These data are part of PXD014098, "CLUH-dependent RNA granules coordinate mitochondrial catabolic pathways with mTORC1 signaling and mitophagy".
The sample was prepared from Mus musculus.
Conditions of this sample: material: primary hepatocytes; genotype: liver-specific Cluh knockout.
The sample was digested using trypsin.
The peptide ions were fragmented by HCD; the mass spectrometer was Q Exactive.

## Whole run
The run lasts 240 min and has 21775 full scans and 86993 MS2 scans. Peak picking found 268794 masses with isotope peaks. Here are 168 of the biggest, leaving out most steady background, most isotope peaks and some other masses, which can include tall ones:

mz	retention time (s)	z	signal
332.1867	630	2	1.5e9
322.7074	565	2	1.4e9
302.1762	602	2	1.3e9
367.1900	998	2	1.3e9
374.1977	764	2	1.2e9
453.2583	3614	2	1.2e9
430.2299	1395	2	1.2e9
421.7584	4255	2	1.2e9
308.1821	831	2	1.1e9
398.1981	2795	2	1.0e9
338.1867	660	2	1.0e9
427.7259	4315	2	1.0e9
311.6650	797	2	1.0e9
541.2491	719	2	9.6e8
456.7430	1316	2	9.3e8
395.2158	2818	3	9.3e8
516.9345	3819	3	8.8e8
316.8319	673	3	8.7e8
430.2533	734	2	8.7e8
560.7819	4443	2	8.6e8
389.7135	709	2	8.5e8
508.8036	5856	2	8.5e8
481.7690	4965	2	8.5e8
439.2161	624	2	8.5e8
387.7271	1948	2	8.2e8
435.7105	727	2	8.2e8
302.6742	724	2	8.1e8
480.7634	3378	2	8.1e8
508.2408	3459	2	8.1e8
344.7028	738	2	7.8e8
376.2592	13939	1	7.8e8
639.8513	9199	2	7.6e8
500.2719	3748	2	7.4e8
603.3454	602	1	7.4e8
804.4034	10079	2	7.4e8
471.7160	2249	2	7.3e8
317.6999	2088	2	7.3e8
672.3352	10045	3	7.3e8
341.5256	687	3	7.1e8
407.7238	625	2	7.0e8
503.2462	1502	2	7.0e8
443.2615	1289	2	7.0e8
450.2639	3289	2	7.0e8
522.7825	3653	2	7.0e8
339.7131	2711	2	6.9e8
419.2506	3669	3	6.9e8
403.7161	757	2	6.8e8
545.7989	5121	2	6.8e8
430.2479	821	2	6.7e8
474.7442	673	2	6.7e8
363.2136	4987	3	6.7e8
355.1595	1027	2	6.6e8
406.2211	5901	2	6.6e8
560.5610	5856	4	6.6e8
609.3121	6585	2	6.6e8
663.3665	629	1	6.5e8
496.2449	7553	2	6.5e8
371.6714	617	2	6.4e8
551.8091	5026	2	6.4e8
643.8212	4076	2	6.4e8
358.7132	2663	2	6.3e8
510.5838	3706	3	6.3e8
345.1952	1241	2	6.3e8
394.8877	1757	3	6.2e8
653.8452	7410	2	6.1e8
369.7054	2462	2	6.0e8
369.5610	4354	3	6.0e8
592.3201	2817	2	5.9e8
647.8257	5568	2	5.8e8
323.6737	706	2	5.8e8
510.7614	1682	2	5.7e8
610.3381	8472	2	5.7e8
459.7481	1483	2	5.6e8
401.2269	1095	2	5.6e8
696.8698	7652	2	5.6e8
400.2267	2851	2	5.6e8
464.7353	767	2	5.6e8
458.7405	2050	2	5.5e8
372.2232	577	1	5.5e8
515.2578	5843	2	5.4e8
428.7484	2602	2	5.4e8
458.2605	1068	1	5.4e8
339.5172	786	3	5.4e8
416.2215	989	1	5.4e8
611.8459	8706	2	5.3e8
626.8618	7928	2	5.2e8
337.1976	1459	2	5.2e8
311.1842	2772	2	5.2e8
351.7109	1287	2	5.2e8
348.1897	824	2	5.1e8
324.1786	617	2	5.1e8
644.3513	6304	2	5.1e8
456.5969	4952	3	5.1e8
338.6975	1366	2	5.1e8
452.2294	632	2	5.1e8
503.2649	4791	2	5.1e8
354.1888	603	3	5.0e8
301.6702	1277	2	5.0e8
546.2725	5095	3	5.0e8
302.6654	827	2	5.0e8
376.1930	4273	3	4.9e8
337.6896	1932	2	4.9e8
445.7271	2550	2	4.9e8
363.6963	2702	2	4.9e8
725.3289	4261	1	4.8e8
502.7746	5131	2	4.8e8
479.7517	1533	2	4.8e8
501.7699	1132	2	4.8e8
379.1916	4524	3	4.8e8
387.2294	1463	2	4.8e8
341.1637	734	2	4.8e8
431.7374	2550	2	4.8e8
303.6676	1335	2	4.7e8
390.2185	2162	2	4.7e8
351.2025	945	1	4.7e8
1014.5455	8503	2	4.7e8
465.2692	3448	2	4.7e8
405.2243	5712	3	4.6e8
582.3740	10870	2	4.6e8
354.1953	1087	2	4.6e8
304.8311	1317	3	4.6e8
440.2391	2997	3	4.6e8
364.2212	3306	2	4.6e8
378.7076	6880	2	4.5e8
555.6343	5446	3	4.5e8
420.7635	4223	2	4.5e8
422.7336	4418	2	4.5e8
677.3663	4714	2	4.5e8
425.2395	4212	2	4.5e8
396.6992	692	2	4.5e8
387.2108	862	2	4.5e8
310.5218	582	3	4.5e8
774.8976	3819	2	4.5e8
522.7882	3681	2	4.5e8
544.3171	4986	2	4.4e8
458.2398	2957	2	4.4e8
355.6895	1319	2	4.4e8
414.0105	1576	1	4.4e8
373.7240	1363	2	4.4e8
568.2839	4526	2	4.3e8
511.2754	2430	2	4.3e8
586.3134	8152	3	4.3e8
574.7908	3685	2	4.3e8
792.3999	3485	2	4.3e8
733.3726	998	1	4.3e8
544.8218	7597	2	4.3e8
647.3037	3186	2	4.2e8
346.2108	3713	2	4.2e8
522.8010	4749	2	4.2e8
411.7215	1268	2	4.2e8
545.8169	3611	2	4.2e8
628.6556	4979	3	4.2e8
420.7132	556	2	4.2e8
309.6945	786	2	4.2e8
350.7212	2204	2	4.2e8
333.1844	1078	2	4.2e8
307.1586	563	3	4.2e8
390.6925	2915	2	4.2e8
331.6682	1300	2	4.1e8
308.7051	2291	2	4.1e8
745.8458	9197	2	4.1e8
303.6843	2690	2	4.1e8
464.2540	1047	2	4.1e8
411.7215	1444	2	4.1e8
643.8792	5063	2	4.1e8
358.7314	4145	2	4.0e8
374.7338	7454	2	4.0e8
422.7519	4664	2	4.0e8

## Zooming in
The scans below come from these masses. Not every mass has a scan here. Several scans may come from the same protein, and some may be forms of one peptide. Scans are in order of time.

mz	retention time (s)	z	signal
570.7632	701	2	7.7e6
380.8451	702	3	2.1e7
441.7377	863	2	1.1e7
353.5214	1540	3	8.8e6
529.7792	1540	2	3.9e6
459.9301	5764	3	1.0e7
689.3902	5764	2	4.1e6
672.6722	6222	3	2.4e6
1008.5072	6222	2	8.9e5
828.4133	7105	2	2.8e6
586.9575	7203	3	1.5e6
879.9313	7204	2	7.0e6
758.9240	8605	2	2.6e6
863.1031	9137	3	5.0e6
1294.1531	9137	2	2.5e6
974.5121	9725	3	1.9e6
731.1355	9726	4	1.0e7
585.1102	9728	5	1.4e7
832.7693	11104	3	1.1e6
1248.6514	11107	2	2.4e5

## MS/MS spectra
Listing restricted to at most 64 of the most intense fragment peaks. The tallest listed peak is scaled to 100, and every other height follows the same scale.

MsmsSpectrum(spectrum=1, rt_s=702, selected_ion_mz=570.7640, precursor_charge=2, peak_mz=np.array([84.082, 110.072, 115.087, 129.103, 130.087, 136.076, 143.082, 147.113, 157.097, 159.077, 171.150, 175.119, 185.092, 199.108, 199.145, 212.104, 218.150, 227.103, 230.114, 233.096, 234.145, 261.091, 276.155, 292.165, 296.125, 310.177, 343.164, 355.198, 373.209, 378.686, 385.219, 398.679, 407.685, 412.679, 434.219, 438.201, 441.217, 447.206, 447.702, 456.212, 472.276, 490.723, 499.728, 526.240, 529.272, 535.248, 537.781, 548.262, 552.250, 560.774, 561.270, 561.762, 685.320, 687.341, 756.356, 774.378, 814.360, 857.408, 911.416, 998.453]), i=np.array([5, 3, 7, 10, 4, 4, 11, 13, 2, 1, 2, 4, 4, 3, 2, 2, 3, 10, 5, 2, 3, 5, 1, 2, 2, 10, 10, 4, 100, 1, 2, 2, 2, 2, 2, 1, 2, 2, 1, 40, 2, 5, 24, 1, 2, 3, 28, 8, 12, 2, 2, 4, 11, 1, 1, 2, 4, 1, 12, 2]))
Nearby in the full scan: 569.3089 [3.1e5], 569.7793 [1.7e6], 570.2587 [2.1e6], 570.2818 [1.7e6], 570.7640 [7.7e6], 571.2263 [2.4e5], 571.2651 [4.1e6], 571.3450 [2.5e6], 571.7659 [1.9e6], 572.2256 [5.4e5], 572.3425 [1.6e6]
Assignment: AASPEHNC(cam)VR 99%
Peaks accounted for: y1 = 175.119, y3 = 434.219, y4 = 548.262, y5 = 685.320, y5 2+ = 343.164, y6 = 814.360, y6 2+ = 407.685, y7 = 911.416, y8 = 998.453, y8 2+ = 499.728, y9 2+ = 535.248, b2 = 143.082, b3 = 230.114, b5 = 456.212, y6-H2O 2+ = 398.679, y7-H2O 2+ = 447.206, y7-NH3 2+ = 447.702, y8-H2O 2+ = 490.723, y9-H2O 2+ = 526.240, b3-H2O = 212.104, b5-H2O = 438.201, a2 = 115.087, precursor-H2O 2+ = 561.762, imm. H = 110.072
Probable second peptide in the scan: RLDSGSASM(ox)AK, 2+, precursor 569.78. Ions: y1 = 147.113, y2 = 218.150, b3 = 385.219, b5 = 529.272, b7 = 687.341, b8 = 774.378

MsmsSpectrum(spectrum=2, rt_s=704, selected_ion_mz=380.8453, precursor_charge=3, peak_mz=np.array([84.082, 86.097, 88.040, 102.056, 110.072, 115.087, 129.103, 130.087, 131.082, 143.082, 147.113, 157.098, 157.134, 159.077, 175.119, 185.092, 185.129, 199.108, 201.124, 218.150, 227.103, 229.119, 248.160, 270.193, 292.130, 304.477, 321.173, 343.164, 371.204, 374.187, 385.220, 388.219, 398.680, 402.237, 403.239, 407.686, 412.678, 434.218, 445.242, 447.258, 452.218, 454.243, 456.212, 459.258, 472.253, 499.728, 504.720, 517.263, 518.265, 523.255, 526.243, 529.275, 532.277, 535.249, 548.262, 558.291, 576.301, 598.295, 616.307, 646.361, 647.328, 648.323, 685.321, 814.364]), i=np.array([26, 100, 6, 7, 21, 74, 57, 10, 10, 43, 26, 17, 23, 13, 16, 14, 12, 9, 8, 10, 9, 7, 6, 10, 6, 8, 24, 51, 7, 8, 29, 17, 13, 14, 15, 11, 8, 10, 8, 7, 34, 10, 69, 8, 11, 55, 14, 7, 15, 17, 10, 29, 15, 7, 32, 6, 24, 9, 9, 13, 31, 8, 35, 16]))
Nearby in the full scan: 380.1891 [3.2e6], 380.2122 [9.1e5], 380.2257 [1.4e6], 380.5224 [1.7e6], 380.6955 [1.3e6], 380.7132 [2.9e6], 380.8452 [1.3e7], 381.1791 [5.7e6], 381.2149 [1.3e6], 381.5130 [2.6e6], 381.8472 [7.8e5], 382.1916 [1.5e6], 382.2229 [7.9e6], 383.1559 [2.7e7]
The same neutral mass as scan 1, in a different charge state and at about the same time. The peaks in common include that scan's y3, y4, y5, y5 2+, y6, y6 2+, y8 2+ and y9 2+.
Assignment: AASPEHNC(cam)VR 99%
Peaks accounted for: y1 = 175.119, y3 = 434.218, y4 = 548.262, y5 = 685.321, y5 2+ = 343.164, y6 = 814.364, y6 2+ = 407.686, y7 3+ = 304.477, y8 2+ = 499.728, y9 2+ = 535.249, b2 = 143.082, b5 = 456.212, y6-H2O 2+ = 398.680, y9-H2O 2+ = 526.243, a2 = 115.087, imm. E = 102.056, imm. H = 110.072

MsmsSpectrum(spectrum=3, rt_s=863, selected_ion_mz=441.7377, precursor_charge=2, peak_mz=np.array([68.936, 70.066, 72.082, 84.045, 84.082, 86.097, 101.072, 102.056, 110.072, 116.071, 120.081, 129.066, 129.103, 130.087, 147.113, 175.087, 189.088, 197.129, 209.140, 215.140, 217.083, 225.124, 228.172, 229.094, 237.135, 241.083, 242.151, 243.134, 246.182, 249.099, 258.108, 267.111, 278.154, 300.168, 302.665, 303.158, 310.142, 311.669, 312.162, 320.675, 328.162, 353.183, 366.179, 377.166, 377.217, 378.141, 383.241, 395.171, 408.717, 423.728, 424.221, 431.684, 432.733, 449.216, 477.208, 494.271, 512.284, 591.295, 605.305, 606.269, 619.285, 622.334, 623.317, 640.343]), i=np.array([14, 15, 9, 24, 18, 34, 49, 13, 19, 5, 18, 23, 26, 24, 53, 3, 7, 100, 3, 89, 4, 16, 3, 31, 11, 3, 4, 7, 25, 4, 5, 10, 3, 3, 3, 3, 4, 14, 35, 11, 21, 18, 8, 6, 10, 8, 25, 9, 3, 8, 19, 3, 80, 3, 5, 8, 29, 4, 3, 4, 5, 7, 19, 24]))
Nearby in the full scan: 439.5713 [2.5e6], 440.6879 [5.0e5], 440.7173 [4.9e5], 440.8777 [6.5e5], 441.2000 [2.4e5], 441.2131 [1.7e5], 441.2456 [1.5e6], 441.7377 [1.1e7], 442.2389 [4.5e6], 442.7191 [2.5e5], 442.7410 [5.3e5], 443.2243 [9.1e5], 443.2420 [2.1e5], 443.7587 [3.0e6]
Assignment: EIQEHVK 50% or ELQEHVK 50%
Peaks accounted for (first sequence): y1 = 147.113, y2 = 246.182, y3 = 383.241, y4 = 512.284, y5 = 640.343, y5 2+ = 320.675, y6 2+ = 377.217, b2 = 243.134, y1-H2O = 129.103, y1-NH3 = 130.087, y2-H2O = 228.172, y4-H2O = 494.271, y5-H2O = 622.334, y5-NH3 = 623.317, y5-H2O 2+ = 311.669, y5-NH3 2+ = 312.162, b2-H2O = 225.124, b3-H2O = 353.183, b5-H2O = 619.285, a1 = 102.056, a2 = 215.140, precursor-H2O 2+ = 432.733, int HV-CO = 209.140, int HV = 237.135, int IQ = 242.151, int EH-H2O = 249.099, int QE = 258.108, int EH = 267.111, int EHV = 366.179, int QEH = 395.171, imm. V = 72.082, imm. E-H2O = 84.045, imm. K-NH3 = 84.082, imm. L/I = 86.097, imm. Q = 101.072, imm. H = 110.072

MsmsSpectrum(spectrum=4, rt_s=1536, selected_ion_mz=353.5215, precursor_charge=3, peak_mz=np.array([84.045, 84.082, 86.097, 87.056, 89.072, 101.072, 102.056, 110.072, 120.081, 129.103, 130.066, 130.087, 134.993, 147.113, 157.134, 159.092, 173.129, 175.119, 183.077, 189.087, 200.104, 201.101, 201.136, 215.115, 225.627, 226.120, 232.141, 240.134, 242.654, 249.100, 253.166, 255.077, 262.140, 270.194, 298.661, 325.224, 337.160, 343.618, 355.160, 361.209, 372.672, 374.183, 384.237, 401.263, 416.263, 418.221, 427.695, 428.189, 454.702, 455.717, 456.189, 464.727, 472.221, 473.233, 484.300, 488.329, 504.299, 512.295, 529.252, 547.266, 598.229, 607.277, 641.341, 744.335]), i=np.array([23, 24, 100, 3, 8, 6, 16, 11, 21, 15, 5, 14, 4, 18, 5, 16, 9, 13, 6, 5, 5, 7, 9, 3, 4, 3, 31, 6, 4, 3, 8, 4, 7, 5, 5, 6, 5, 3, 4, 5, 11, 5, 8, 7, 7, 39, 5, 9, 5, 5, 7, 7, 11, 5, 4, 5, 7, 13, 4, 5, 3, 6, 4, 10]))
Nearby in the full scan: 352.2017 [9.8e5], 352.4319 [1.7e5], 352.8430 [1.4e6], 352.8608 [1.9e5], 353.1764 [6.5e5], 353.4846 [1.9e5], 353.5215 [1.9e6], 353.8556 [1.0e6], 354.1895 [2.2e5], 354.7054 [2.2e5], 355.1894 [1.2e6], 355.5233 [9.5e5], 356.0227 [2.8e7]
Assignment: LRNQEWGR 99%
Peaks accounted for: y1 = 175.119, y2 = 232.141, y3 = 418.221, y4 = 547.266, y7 2+ = 473.233, b2 = 270.194, b3 = 384.237, b4 = 512.295, b5 = 641.341, y2-NH3 = 215.115, y3-NH3 2+ = 201.101, y4-H2O = 529.252, y7-NH3 2+ = 464.727, b2-NH3 = 253.166, a4 = 484.300, imm. E-H2O = 84.045, imm. L/I = 86.097, imm. N = 87.056, imm. Q = 101.072, imm. E = 102.056, imm. W = 159.092

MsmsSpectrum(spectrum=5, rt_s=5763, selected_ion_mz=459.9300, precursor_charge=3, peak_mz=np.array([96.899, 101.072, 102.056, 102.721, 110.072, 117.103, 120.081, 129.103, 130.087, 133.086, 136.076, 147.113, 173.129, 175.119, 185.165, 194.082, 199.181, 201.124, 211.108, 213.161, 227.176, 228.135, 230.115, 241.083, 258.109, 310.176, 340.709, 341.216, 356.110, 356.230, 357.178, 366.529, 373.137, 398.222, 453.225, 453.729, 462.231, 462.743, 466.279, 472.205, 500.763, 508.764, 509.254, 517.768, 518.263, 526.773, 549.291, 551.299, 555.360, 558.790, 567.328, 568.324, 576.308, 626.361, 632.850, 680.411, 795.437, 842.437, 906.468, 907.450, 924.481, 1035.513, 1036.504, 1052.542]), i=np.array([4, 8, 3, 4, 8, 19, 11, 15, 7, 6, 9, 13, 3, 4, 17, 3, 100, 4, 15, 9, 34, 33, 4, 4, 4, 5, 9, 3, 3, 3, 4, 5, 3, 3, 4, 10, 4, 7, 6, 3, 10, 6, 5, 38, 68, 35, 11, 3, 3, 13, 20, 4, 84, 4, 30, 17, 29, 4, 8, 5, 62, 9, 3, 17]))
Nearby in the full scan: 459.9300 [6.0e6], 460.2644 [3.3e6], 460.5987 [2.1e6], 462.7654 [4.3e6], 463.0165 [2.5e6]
Assignment: LLVQEDLTRYK 99%
Peaks accounted for: y1 = 147.113, y2 = 310.176, y3 = 466.279, y4 = 567.328, y5 = 680.411, y5 2+ = 340.709, y6 = 795.437, y6 2+ = 398.222, y7 = 924.481, y7 2+ = 462.743, y8 = 1052.542, y8 2+ = 526.773, y9 2+ = 576.308, y10 2+ = 632.850, b2 = 227.176, y1-H2O = 129.103, y1-NH3 = 130.087, y7-H2O = 906.468, y7-NH3 = 907.450, y8-NH3 = 1035.513, y8-H2O 2+ = 517.768, y8-NH3 2+ = 518.263, a2 = 199.181, int LV-CO = 185.165, int LV = 213.161, int VQ = 228.135, int QE-CO = 230.115, int QE = 258.109, int VQE = 357.178, int QED = 373.137, int VQED = 472.205, imm. Q = 101.072, imm. E = 102.056, imm. Y = 136.076

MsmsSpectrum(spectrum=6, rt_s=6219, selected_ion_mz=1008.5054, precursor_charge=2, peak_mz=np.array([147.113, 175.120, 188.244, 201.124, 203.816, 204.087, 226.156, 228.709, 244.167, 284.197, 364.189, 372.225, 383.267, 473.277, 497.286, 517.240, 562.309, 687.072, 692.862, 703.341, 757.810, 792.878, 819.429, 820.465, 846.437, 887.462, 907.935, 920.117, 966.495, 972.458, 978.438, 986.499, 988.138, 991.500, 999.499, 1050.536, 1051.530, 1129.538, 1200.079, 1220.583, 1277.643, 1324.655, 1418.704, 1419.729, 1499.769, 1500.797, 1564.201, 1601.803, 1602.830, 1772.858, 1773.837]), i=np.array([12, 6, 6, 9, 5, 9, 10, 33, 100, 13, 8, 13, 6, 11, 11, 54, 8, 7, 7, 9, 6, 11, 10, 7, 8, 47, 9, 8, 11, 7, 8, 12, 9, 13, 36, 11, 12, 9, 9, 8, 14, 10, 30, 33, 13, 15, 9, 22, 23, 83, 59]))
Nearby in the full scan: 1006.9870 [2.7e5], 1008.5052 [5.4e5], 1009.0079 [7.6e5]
Assignment: TRSGDSVAIYFTSGTTGAPK 90%
Peaks accounted for: y1 = 147.113, y2 = 244.167, y4 = 372.225, y5 = 473.277, y9 = 819.429, y10 = 966.495, y11 = 1129.538, y15 = 1499.769, b5 = 517.240, b7 = 703.341, b9 = 887.462, b10 = 1050.536, b18 = 1772.858, y2-H2O = 226.156, precursor-H2O 2+ = 999.499, int VAI = 284.197, b10 13C = 1051.530

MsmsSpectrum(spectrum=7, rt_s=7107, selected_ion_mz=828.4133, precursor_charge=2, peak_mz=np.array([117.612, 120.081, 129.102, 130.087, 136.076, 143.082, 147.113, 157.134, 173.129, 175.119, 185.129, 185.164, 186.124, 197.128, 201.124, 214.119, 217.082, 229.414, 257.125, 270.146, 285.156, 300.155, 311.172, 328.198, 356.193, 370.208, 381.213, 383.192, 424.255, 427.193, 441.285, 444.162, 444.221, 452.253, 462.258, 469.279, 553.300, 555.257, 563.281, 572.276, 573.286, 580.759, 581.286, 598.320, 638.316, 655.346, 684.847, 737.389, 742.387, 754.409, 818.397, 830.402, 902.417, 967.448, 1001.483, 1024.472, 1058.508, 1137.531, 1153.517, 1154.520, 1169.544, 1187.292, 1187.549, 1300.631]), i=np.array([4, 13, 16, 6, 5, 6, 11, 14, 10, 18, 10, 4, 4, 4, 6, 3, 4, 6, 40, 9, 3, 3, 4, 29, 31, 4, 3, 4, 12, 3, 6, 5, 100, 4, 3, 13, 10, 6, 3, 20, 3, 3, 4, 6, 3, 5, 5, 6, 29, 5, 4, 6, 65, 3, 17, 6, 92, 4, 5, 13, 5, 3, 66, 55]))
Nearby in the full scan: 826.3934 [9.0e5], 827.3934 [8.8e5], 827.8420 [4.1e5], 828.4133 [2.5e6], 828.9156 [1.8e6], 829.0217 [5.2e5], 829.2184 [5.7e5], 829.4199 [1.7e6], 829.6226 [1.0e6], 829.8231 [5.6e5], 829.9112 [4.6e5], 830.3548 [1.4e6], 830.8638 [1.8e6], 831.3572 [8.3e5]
Assignment: AANVLEGVC(cam)GLQPGDR 99%
Peaks accounted for: y1 = 175.119, y4 = 444.221, y5 = 572.276, y7 = 742.387, y8 = 902.417, y9 = 1001.483, y10 = 1058.508, y11 = 1187.549, y12 = 1300.631, b2 = 143.082, b3 = 257.125, b4 = 356.193, b5 = 469.279, b6 = 598.320, b7 = 655.346, b8 = 754.409, y4-NH3 = 427.193, y5-NH3 = 555.257, y11-H2O = 1169.544, b5-NH3 = 452.253, b7-NH3 = 638.316, b8-NH3 = 737.389, a4 = 328.198, a5 = 441.285, int NV-CO = 186.124, int NV = 214.119, int ANV = 285.156, int LEG = 300.155

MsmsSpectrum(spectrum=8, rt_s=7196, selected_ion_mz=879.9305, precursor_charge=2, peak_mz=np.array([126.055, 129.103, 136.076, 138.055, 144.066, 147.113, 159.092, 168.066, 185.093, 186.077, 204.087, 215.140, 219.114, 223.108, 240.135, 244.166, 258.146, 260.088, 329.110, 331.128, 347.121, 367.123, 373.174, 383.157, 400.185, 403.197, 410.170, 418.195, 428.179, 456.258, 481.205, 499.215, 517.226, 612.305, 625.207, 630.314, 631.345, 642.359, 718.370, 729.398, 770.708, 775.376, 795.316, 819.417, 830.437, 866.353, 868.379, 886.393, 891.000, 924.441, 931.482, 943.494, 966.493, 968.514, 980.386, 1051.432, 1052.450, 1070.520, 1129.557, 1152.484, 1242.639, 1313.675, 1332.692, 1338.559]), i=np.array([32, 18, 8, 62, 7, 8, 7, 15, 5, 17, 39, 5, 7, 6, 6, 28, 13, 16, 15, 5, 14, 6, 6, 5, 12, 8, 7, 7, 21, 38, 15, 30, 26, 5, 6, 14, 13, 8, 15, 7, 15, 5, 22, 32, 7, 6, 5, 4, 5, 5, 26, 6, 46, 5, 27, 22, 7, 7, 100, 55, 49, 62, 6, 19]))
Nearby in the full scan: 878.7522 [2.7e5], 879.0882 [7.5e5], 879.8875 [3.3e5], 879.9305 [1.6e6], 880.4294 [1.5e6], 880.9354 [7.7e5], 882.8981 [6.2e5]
Relative to scan 6, this peptide measures about 257.15 Da lighter. Shared peaks include scan 6's y1, y2, y9, y10 and y11. Moved by the same mass: scan 6's b5 to 260.088 (b3 here), b9 to 630.314 (b7 here), y15 to 1242.639 (y12 here).
Assignment: SGDSVAIYFTSGTTGAPK 99%
Peaks accounted for: y1 = 147.113, y2 = 244.166, y7 = 631.345, y8 = 718.370, y9 = 819.417, y10 = 966.493, y11 = 1129.557, y12 = 1242.639, y13 = 1313.675, b3 = 260.088, b4 = 347.121, b6 = 517.226, b7 = 630.314, y1-H2O = 129.103, b4-H2O = 329.110, b5-H2O = 428.179, b6-H2O = 499.215, b7-H2O = 612.305, int SVA-H2O = 240.135, int SVA = 258.146, int DSVA = 373.174, imm. Y = 136.076

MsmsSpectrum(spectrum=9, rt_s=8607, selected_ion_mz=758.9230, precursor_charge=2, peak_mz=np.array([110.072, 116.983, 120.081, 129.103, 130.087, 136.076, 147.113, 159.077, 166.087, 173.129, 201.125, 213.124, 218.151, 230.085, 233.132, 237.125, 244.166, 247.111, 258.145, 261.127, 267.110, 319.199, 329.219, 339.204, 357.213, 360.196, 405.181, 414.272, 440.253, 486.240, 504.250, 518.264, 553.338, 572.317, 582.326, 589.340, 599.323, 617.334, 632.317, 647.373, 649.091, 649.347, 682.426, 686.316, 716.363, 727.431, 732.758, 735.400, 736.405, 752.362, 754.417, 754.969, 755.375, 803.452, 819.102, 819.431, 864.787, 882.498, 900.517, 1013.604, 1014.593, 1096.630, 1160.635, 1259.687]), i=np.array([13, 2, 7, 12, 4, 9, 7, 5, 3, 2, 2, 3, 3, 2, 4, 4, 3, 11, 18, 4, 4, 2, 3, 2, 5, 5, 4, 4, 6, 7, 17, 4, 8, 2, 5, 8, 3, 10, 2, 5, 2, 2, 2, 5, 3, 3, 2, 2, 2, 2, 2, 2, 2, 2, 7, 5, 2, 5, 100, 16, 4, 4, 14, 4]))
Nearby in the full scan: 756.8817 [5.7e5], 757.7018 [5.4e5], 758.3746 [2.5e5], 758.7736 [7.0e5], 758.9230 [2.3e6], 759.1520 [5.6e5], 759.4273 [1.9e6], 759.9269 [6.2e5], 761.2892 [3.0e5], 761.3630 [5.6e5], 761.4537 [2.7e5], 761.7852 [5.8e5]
Assignment: TGVVM(ox)IPGVSQLTAK 99%
Peaks accounted for: y1 = 147.113, y2 = 218.151, y3 = 319.199, y6 = 647.373, y9 = 900.517, y10 = 1013.604, y11 = 1160.635, b2 = 159.077, b3 = 258.145, b4 = 357.213, b5 = 504.250, b6 = 617.334, y1-H2O = 129.103, y1-NH3 = 130.087, y2-NH3 = 201.125, y4-H2O = 414.272, y9-H2O = 882.498, b4-H2O = 339.204, b5-CH4SO = 440.253, b5-H2O = 486.240, b6-CH4SO = 553.338, b6-H2O = 599.323, a4 = 329.219, a6 = 589.340, int M(ox)I-CO = 233.132, int VM(ox) = 247.111, int M(ox)I = 261.127, int VM(ox)I = 360.196, int PGVSQL = 582.326

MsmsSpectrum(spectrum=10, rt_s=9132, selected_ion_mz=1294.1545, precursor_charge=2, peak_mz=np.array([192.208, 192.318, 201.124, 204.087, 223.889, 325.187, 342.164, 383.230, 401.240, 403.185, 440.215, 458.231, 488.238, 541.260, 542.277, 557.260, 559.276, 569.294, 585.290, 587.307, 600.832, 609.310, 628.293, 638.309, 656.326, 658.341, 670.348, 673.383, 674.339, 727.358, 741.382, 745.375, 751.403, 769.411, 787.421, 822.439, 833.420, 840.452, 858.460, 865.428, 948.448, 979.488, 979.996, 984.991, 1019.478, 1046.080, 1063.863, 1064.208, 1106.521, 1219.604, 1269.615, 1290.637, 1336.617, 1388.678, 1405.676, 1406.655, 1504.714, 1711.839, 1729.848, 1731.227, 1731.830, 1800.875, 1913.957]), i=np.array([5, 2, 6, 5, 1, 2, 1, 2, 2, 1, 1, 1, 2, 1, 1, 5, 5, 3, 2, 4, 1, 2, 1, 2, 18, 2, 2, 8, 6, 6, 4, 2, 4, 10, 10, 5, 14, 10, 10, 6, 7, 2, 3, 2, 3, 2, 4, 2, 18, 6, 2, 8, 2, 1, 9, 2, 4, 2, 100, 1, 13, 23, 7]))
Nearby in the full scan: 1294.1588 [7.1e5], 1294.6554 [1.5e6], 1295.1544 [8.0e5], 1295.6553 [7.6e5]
Assignment: SIVTSDALAPQVDAISADC(cam)PSLQTK 99%
Peaks accounted for: y6 = 673.383, y7 = 833.420, y8 = 948.448, y9 = 1019.478, y10 = 1106.521, y11 = 1219.604, y12 = 1290.637, y13 = 1405.676, y14 = 1504.714, y16 = 1729.848, y16 2+ = 865.428, y17 = 1800.875, y18 = 1913.957, b2 = 201.124, b4 = 401.240, b7 = 674.339, b8 = 787.421, b9 = 858.460, y16-H2O = 1711.839, b4-H2O = 383.230, b6-H2O = 585.290, b7-H2O = 656.326, b8-H2O = 769.411, b9-H2O = 840.452, int PQV = 325.187, int VTSD = 403.185, int PQVD = 440.215

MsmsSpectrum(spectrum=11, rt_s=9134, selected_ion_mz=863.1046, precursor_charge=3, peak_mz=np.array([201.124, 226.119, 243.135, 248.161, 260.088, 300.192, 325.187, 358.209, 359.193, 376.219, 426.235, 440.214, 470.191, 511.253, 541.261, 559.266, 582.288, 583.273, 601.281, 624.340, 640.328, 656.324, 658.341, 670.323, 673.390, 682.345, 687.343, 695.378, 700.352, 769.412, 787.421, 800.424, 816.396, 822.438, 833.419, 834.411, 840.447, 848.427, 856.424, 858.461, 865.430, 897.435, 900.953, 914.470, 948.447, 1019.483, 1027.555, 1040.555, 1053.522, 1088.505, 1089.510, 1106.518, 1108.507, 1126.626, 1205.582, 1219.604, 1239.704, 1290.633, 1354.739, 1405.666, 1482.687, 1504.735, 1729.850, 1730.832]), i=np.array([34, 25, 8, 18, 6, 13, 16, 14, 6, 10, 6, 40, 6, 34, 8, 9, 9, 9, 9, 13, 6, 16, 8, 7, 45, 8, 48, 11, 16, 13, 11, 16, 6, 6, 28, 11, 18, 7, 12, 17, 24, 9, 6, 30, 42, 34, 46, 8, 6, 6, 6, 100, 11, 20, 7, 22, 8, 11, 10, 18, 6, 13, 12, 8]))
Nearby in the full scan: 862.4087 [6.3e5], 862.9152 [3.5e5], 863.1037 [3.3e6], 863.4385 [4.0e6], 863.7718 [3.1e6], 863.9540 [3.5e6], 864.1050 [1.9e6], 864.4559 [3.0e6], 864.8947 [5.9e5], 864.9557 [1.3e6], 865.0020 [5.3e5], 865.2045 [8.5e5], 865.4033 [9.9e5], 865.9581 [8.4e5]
Same neutral mass as scan 10, at another charge and at about the same time. Shared peaks include that scan's y9, y10, y11, y12, y13, y14, y16 and y16 2+.
Assignment: SIVTSDALAPQVDAISADC(cam)PSLQTK 99%
Peaks accounted for: y2 = 248.161, y3 = 376.219, y6 = 673.390, y7 = 833.419, y8 = 948.447, y9 = 1019.483, y10 = 1106.518, y11 = 1219.604, y12 = 1290.633, y13 = 1405.666, y14 = 1504.735, y16 = 1729.850, y16 2+ = 865.430, y17 2+ = 900.953, b2 = 201.124, b3 = 300.192, b8 = 787.421, b9 = 858.461, y3-H2O = 358.209, y3-NH3 = 359.193, y7-NH3 = 816.396, y10-H2O = 1088.505, y16-H2O 2+ = 856.424, b7-H2O = 656.324, b8-H2O = 769.412, b9-H2O = 840.447, int PQ = 226.119, int PQV = 325.187, int PSLQ = 426.235, int PQVD = 440.214, int PQVDA = 511.253, int PQVDAI = 624.340, y10-H2O 13C = 1089.510
Probable second peptide in the scan: DGSIDLVINLPNNNTK, 2+, precursor 863.95. Ions: b3 = 260.088, b6 = 601.281, y6 = 687.343, b7 = 700.352, y7 = 800.424, y8 = 914.470, y9 = 1027.555, y10 = 1126.626, y11 = 1239.704, y12 = 1354.739

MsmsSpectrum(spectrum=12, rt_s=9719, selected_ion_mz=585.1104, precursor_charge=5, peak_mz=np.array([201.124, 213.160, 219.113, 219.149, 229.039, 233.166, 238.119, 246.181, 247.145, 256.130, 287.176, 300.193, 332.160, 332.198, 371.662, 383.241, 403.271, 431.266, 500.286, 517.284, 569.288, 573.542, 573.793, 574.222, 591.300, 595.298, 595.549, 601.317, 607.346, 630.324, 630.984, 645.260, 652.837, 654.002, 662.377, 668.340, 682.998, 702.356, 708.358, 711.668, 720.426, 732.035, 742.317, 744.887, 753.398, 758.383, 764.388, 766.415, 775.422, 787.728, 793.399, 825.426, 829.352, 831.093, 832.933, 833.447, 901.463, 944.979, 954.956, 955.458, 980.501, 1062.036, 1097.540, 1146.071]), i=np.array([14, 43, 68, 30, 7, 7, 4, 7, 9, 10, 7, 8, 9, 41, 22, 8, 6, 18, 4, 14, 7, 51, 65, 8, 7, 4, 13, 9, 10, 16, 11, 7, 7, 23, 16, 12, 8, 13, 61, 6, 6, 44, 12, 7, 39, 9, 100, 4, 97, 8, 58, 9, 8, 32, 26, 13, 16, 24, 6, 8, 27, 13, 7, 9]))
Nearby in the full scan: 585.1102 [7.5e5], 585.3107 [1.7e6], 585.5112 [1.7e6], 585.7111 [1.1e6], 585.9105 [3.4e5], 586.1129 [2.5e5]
Assignment: AFIVLSPAYASHDPEALTRELQEHVK 99%
Peaks accounted for: y2 = 246.181, y3 = 383.241, y11 2+ = 662.377, y13 2+ = 775.422, y13 3+ = 517.284, y14 2+ = 832.933, y15 2+ = 901.463, y15 3+ = 601.317, y16 2+ = 944.979, y16 3+ = 630.324, y17 2+ = 980.501, y17 3+ = 654.002, y18 2+ = 1062.036, y18 3+ = 708.358, y19 3+ = 732.035, y20 2+ = 1146.071, y20 3+ = 764.388, y21 3+ = 793.399, y22 3+ = 831.093, b2 = 219.113, b3 = 332.198, b4 = 431.266, y13-H2O 2+ = 766.415, a4 = 403.271, int LS = 201.124, int IV = 213.160, int SPA-H2O = 238.119, int SPA = 256.130, int VLS = 300.193, int PAY = 332.160, int LTRE = 500.286

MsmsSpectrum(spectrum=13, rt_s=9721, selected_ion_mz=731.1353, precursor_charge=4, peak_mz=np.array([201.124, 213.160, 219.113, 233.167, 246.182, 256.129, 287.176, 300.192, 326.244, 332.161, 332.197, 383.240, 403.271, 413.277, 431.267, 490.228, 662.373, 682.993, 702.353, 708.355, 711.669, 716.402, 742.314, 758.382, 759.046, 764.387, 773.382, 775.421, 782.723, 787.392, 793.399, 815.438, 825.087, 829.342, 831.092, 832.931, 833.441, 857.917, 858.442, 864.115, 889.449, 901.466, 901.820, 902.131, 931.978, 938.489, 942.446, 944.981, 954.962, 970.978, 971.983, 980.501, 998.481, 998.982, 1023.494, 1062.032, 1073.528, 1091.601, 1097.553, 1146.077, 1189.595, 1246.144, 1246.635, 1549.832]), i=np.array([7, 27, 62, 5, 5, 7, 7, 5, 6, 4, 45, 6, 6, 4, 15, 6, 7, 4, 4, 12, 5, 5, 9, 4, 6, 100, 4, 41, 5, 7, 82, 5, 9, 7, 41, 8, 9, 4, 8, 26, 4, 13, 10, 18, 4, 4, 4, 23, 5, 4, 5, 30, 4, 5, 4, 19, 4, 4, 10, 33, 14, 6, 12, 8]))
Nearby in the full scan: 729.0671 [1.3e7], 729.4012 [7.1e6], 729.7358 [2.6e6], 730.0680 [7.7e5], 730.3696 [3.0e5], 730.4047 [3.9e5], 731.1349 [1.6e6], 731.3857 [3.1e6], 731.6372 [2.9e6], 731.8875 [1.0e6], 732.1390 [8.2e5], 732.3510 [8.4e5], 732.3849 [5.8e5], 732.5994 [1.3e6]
Same neutral mass as scan 12, at another charge and at about the same time. Shared peaks include that scan's y16 2+, y17 2+, y18 2+, y18 3+, y20 2+, y20 3+, y21 3+ and y22 3+.
Assignment: AFIVLSPAYASHDPEALTRELQEHVK 99%
Peaks accounted for: y2 = 246.182, y3 = 383.240, y11 2+ = 662.373, y13 = 1549.832, y13 2+ = 775.421, y14 2+ = 832.931, y15 2+ = 901.466, y16 2+ = 944.981, y17 2+ = 980.501, y18 2+ = 1062.032, y18 3+ = 708.355, y19 2+ = 1097.553, y20 2+ = 1146.077, y20 3+ = 764.387, y21 2+ = 1189.595, y21 3+ = 793.399, y22 2+ = 1246.144, y22 3+ = 831.092, y23 3+ = 864.115, b2 = 219.113, b3 = 332.197, b4 = 431.267, y17-NH3 2+ = 971.983, a4 = 403.271, int LS = 201.124, int IV = 213.160, int SPA = 256.129, int VLS = 300.192, int IVL = 326.244, int PAY = 332.161, int IVLS = 413.277, int PAYAS = 490.228, y22 2+ 13C = 1246.635

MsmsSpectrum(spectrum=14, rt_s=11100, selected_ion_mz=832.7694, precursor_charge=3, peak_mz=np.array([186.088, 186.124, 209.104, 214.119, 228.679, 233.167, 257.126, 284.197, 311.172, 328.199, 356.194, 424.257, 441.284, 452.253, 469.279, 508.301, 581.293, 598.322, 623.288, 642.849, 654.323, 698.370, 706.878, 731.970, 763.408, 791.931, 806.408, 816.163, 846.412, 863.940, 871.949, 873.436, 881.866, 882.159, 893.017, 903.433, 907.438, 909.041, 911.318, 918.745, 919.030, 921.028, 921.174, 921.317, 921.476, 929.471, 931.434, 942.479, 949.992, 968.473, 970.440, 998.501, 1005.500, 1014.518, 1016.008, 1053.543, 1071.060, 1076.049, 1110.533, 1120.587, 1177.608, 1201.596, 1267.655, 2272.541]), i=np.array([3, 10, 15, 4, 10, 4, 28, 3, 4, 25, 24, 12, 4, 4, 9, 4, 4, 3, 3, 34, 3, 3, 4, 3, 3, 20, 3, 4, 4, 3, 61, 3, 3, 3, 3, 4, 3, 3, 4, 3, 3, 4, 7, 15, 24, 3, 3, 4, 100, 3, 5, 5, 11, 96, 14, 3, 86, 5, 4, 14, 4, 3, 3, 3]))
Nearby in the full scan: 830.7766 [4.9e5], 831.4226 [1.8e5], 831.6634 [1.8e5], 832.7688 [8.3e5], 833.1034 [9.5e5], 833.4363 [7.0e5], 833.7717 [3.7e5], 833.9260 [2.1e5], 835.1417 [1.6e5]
Relative to scan 7, the neutral mass is about 840.47 Da heavier. The peaks in common include that scan's b3, b4, b5 and b6.
Assignment: AANVLEGVC(cam)GLQPGDRMMLVLPR 99%
Peaks accounted for: y8 2+ = 508.301, y11 2+ = 642.849, y12 2+ = 706.878, y13 2+ = 763.408, y14 2+ = 791.931, y15 2+ = 871.949, y16 2+ = 921.476, y17 2+ = 949.992, y18 2+ = 1014.518, y19 2+ = 1071.060, y20 2+ = 1120.587, y21 2+ = 1177.608, b3 = 257.126, b4 = 356.194, b5 = 469.279, b6 = 598.322, y11-NH3 = 1267.655, y12-NH3 2+ = 698.370, y18-H2O 2+ = 1005.500, b5-NH3 = 452.253, b6-NH3 = 581.293, a4 = 328.199, a5 = 441.284, int AN = 186.088, int NV-CO = 186.124, int NV = 214.119

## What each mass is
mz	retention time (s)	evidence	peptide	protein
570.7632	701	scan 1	AASPEHNC(cam)VR	Acsm5
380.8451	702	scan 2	AASPEHNC(cam)VR	Acsm5
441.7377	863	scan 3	EIQEHVK (I or L uncertain)	Acsm5 (or a close relative)
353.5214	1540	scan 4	LRNQEWGR	Acsm5
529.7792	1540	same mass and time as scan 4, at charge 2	LRNQEWGR	Acsm5
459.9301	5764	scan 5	LLVQEDLTRYK	Acsm5
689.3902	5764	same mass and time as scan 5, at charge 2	LLVQEDLTRYK	Acsm5
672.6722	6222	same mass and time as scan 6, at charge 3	TRSGDSVAIYFTSGTTGAPK	Acsm5
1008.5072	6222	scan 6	TRSGDSVAIYFTSGTTGAPK	Acsm5
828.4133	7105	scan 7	AANVLEGVC(cam)GLQPGDR	Acsm5
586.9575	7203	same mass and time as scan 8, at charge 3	SGDSVAIYFTSGTTGAPK	Acsm5
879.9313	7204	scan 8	SGDSVAIYFTSGTTGAPK	Acsm5
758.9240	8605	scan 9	TGVVM(ox)IPGVSQLTAK	Acsm5
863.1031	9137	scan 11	SIVTSDALAPQVDAISADC(cam)PSLQTK	Acsm5
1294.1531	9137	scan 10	SIVTSDALAPQVDAISADC(cam)PSLQTK	Acsm5
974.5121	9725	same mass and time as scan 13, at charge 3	AFIVLSPAYASHDPEALTRELQEHVK	Acsm5
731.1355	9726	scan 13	AFIVLSPAYASHDPEALTRELQEHVK	Acsm5
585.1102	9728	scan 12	AFIVLSPAYASHDPEALTRELQEHVK	Acsm5
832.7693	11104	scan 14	AANVLEGVC(cam)GLQPGDRMMLVLPR	Acsm5
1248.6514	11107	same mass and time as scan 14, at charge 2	AANVLEGVC(cam)GLQPGDRMMLVLPR	Acsm5

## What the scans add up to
- Scans 1, 2, 3, 4, 5, 6, 7, 8, 9, 10, 11, 12, 13 and 14: 11 peptides of Acyl-coenzyme A synthetase ACSM5, mitochondrial (Acsm5, Q8BGA8). These scans cover residues 101-123, 137-151, 164-188, 208-237, 325-335, 515-540 and 571-578 of its 578 residues. 1 of the peptides could also come from a close relative.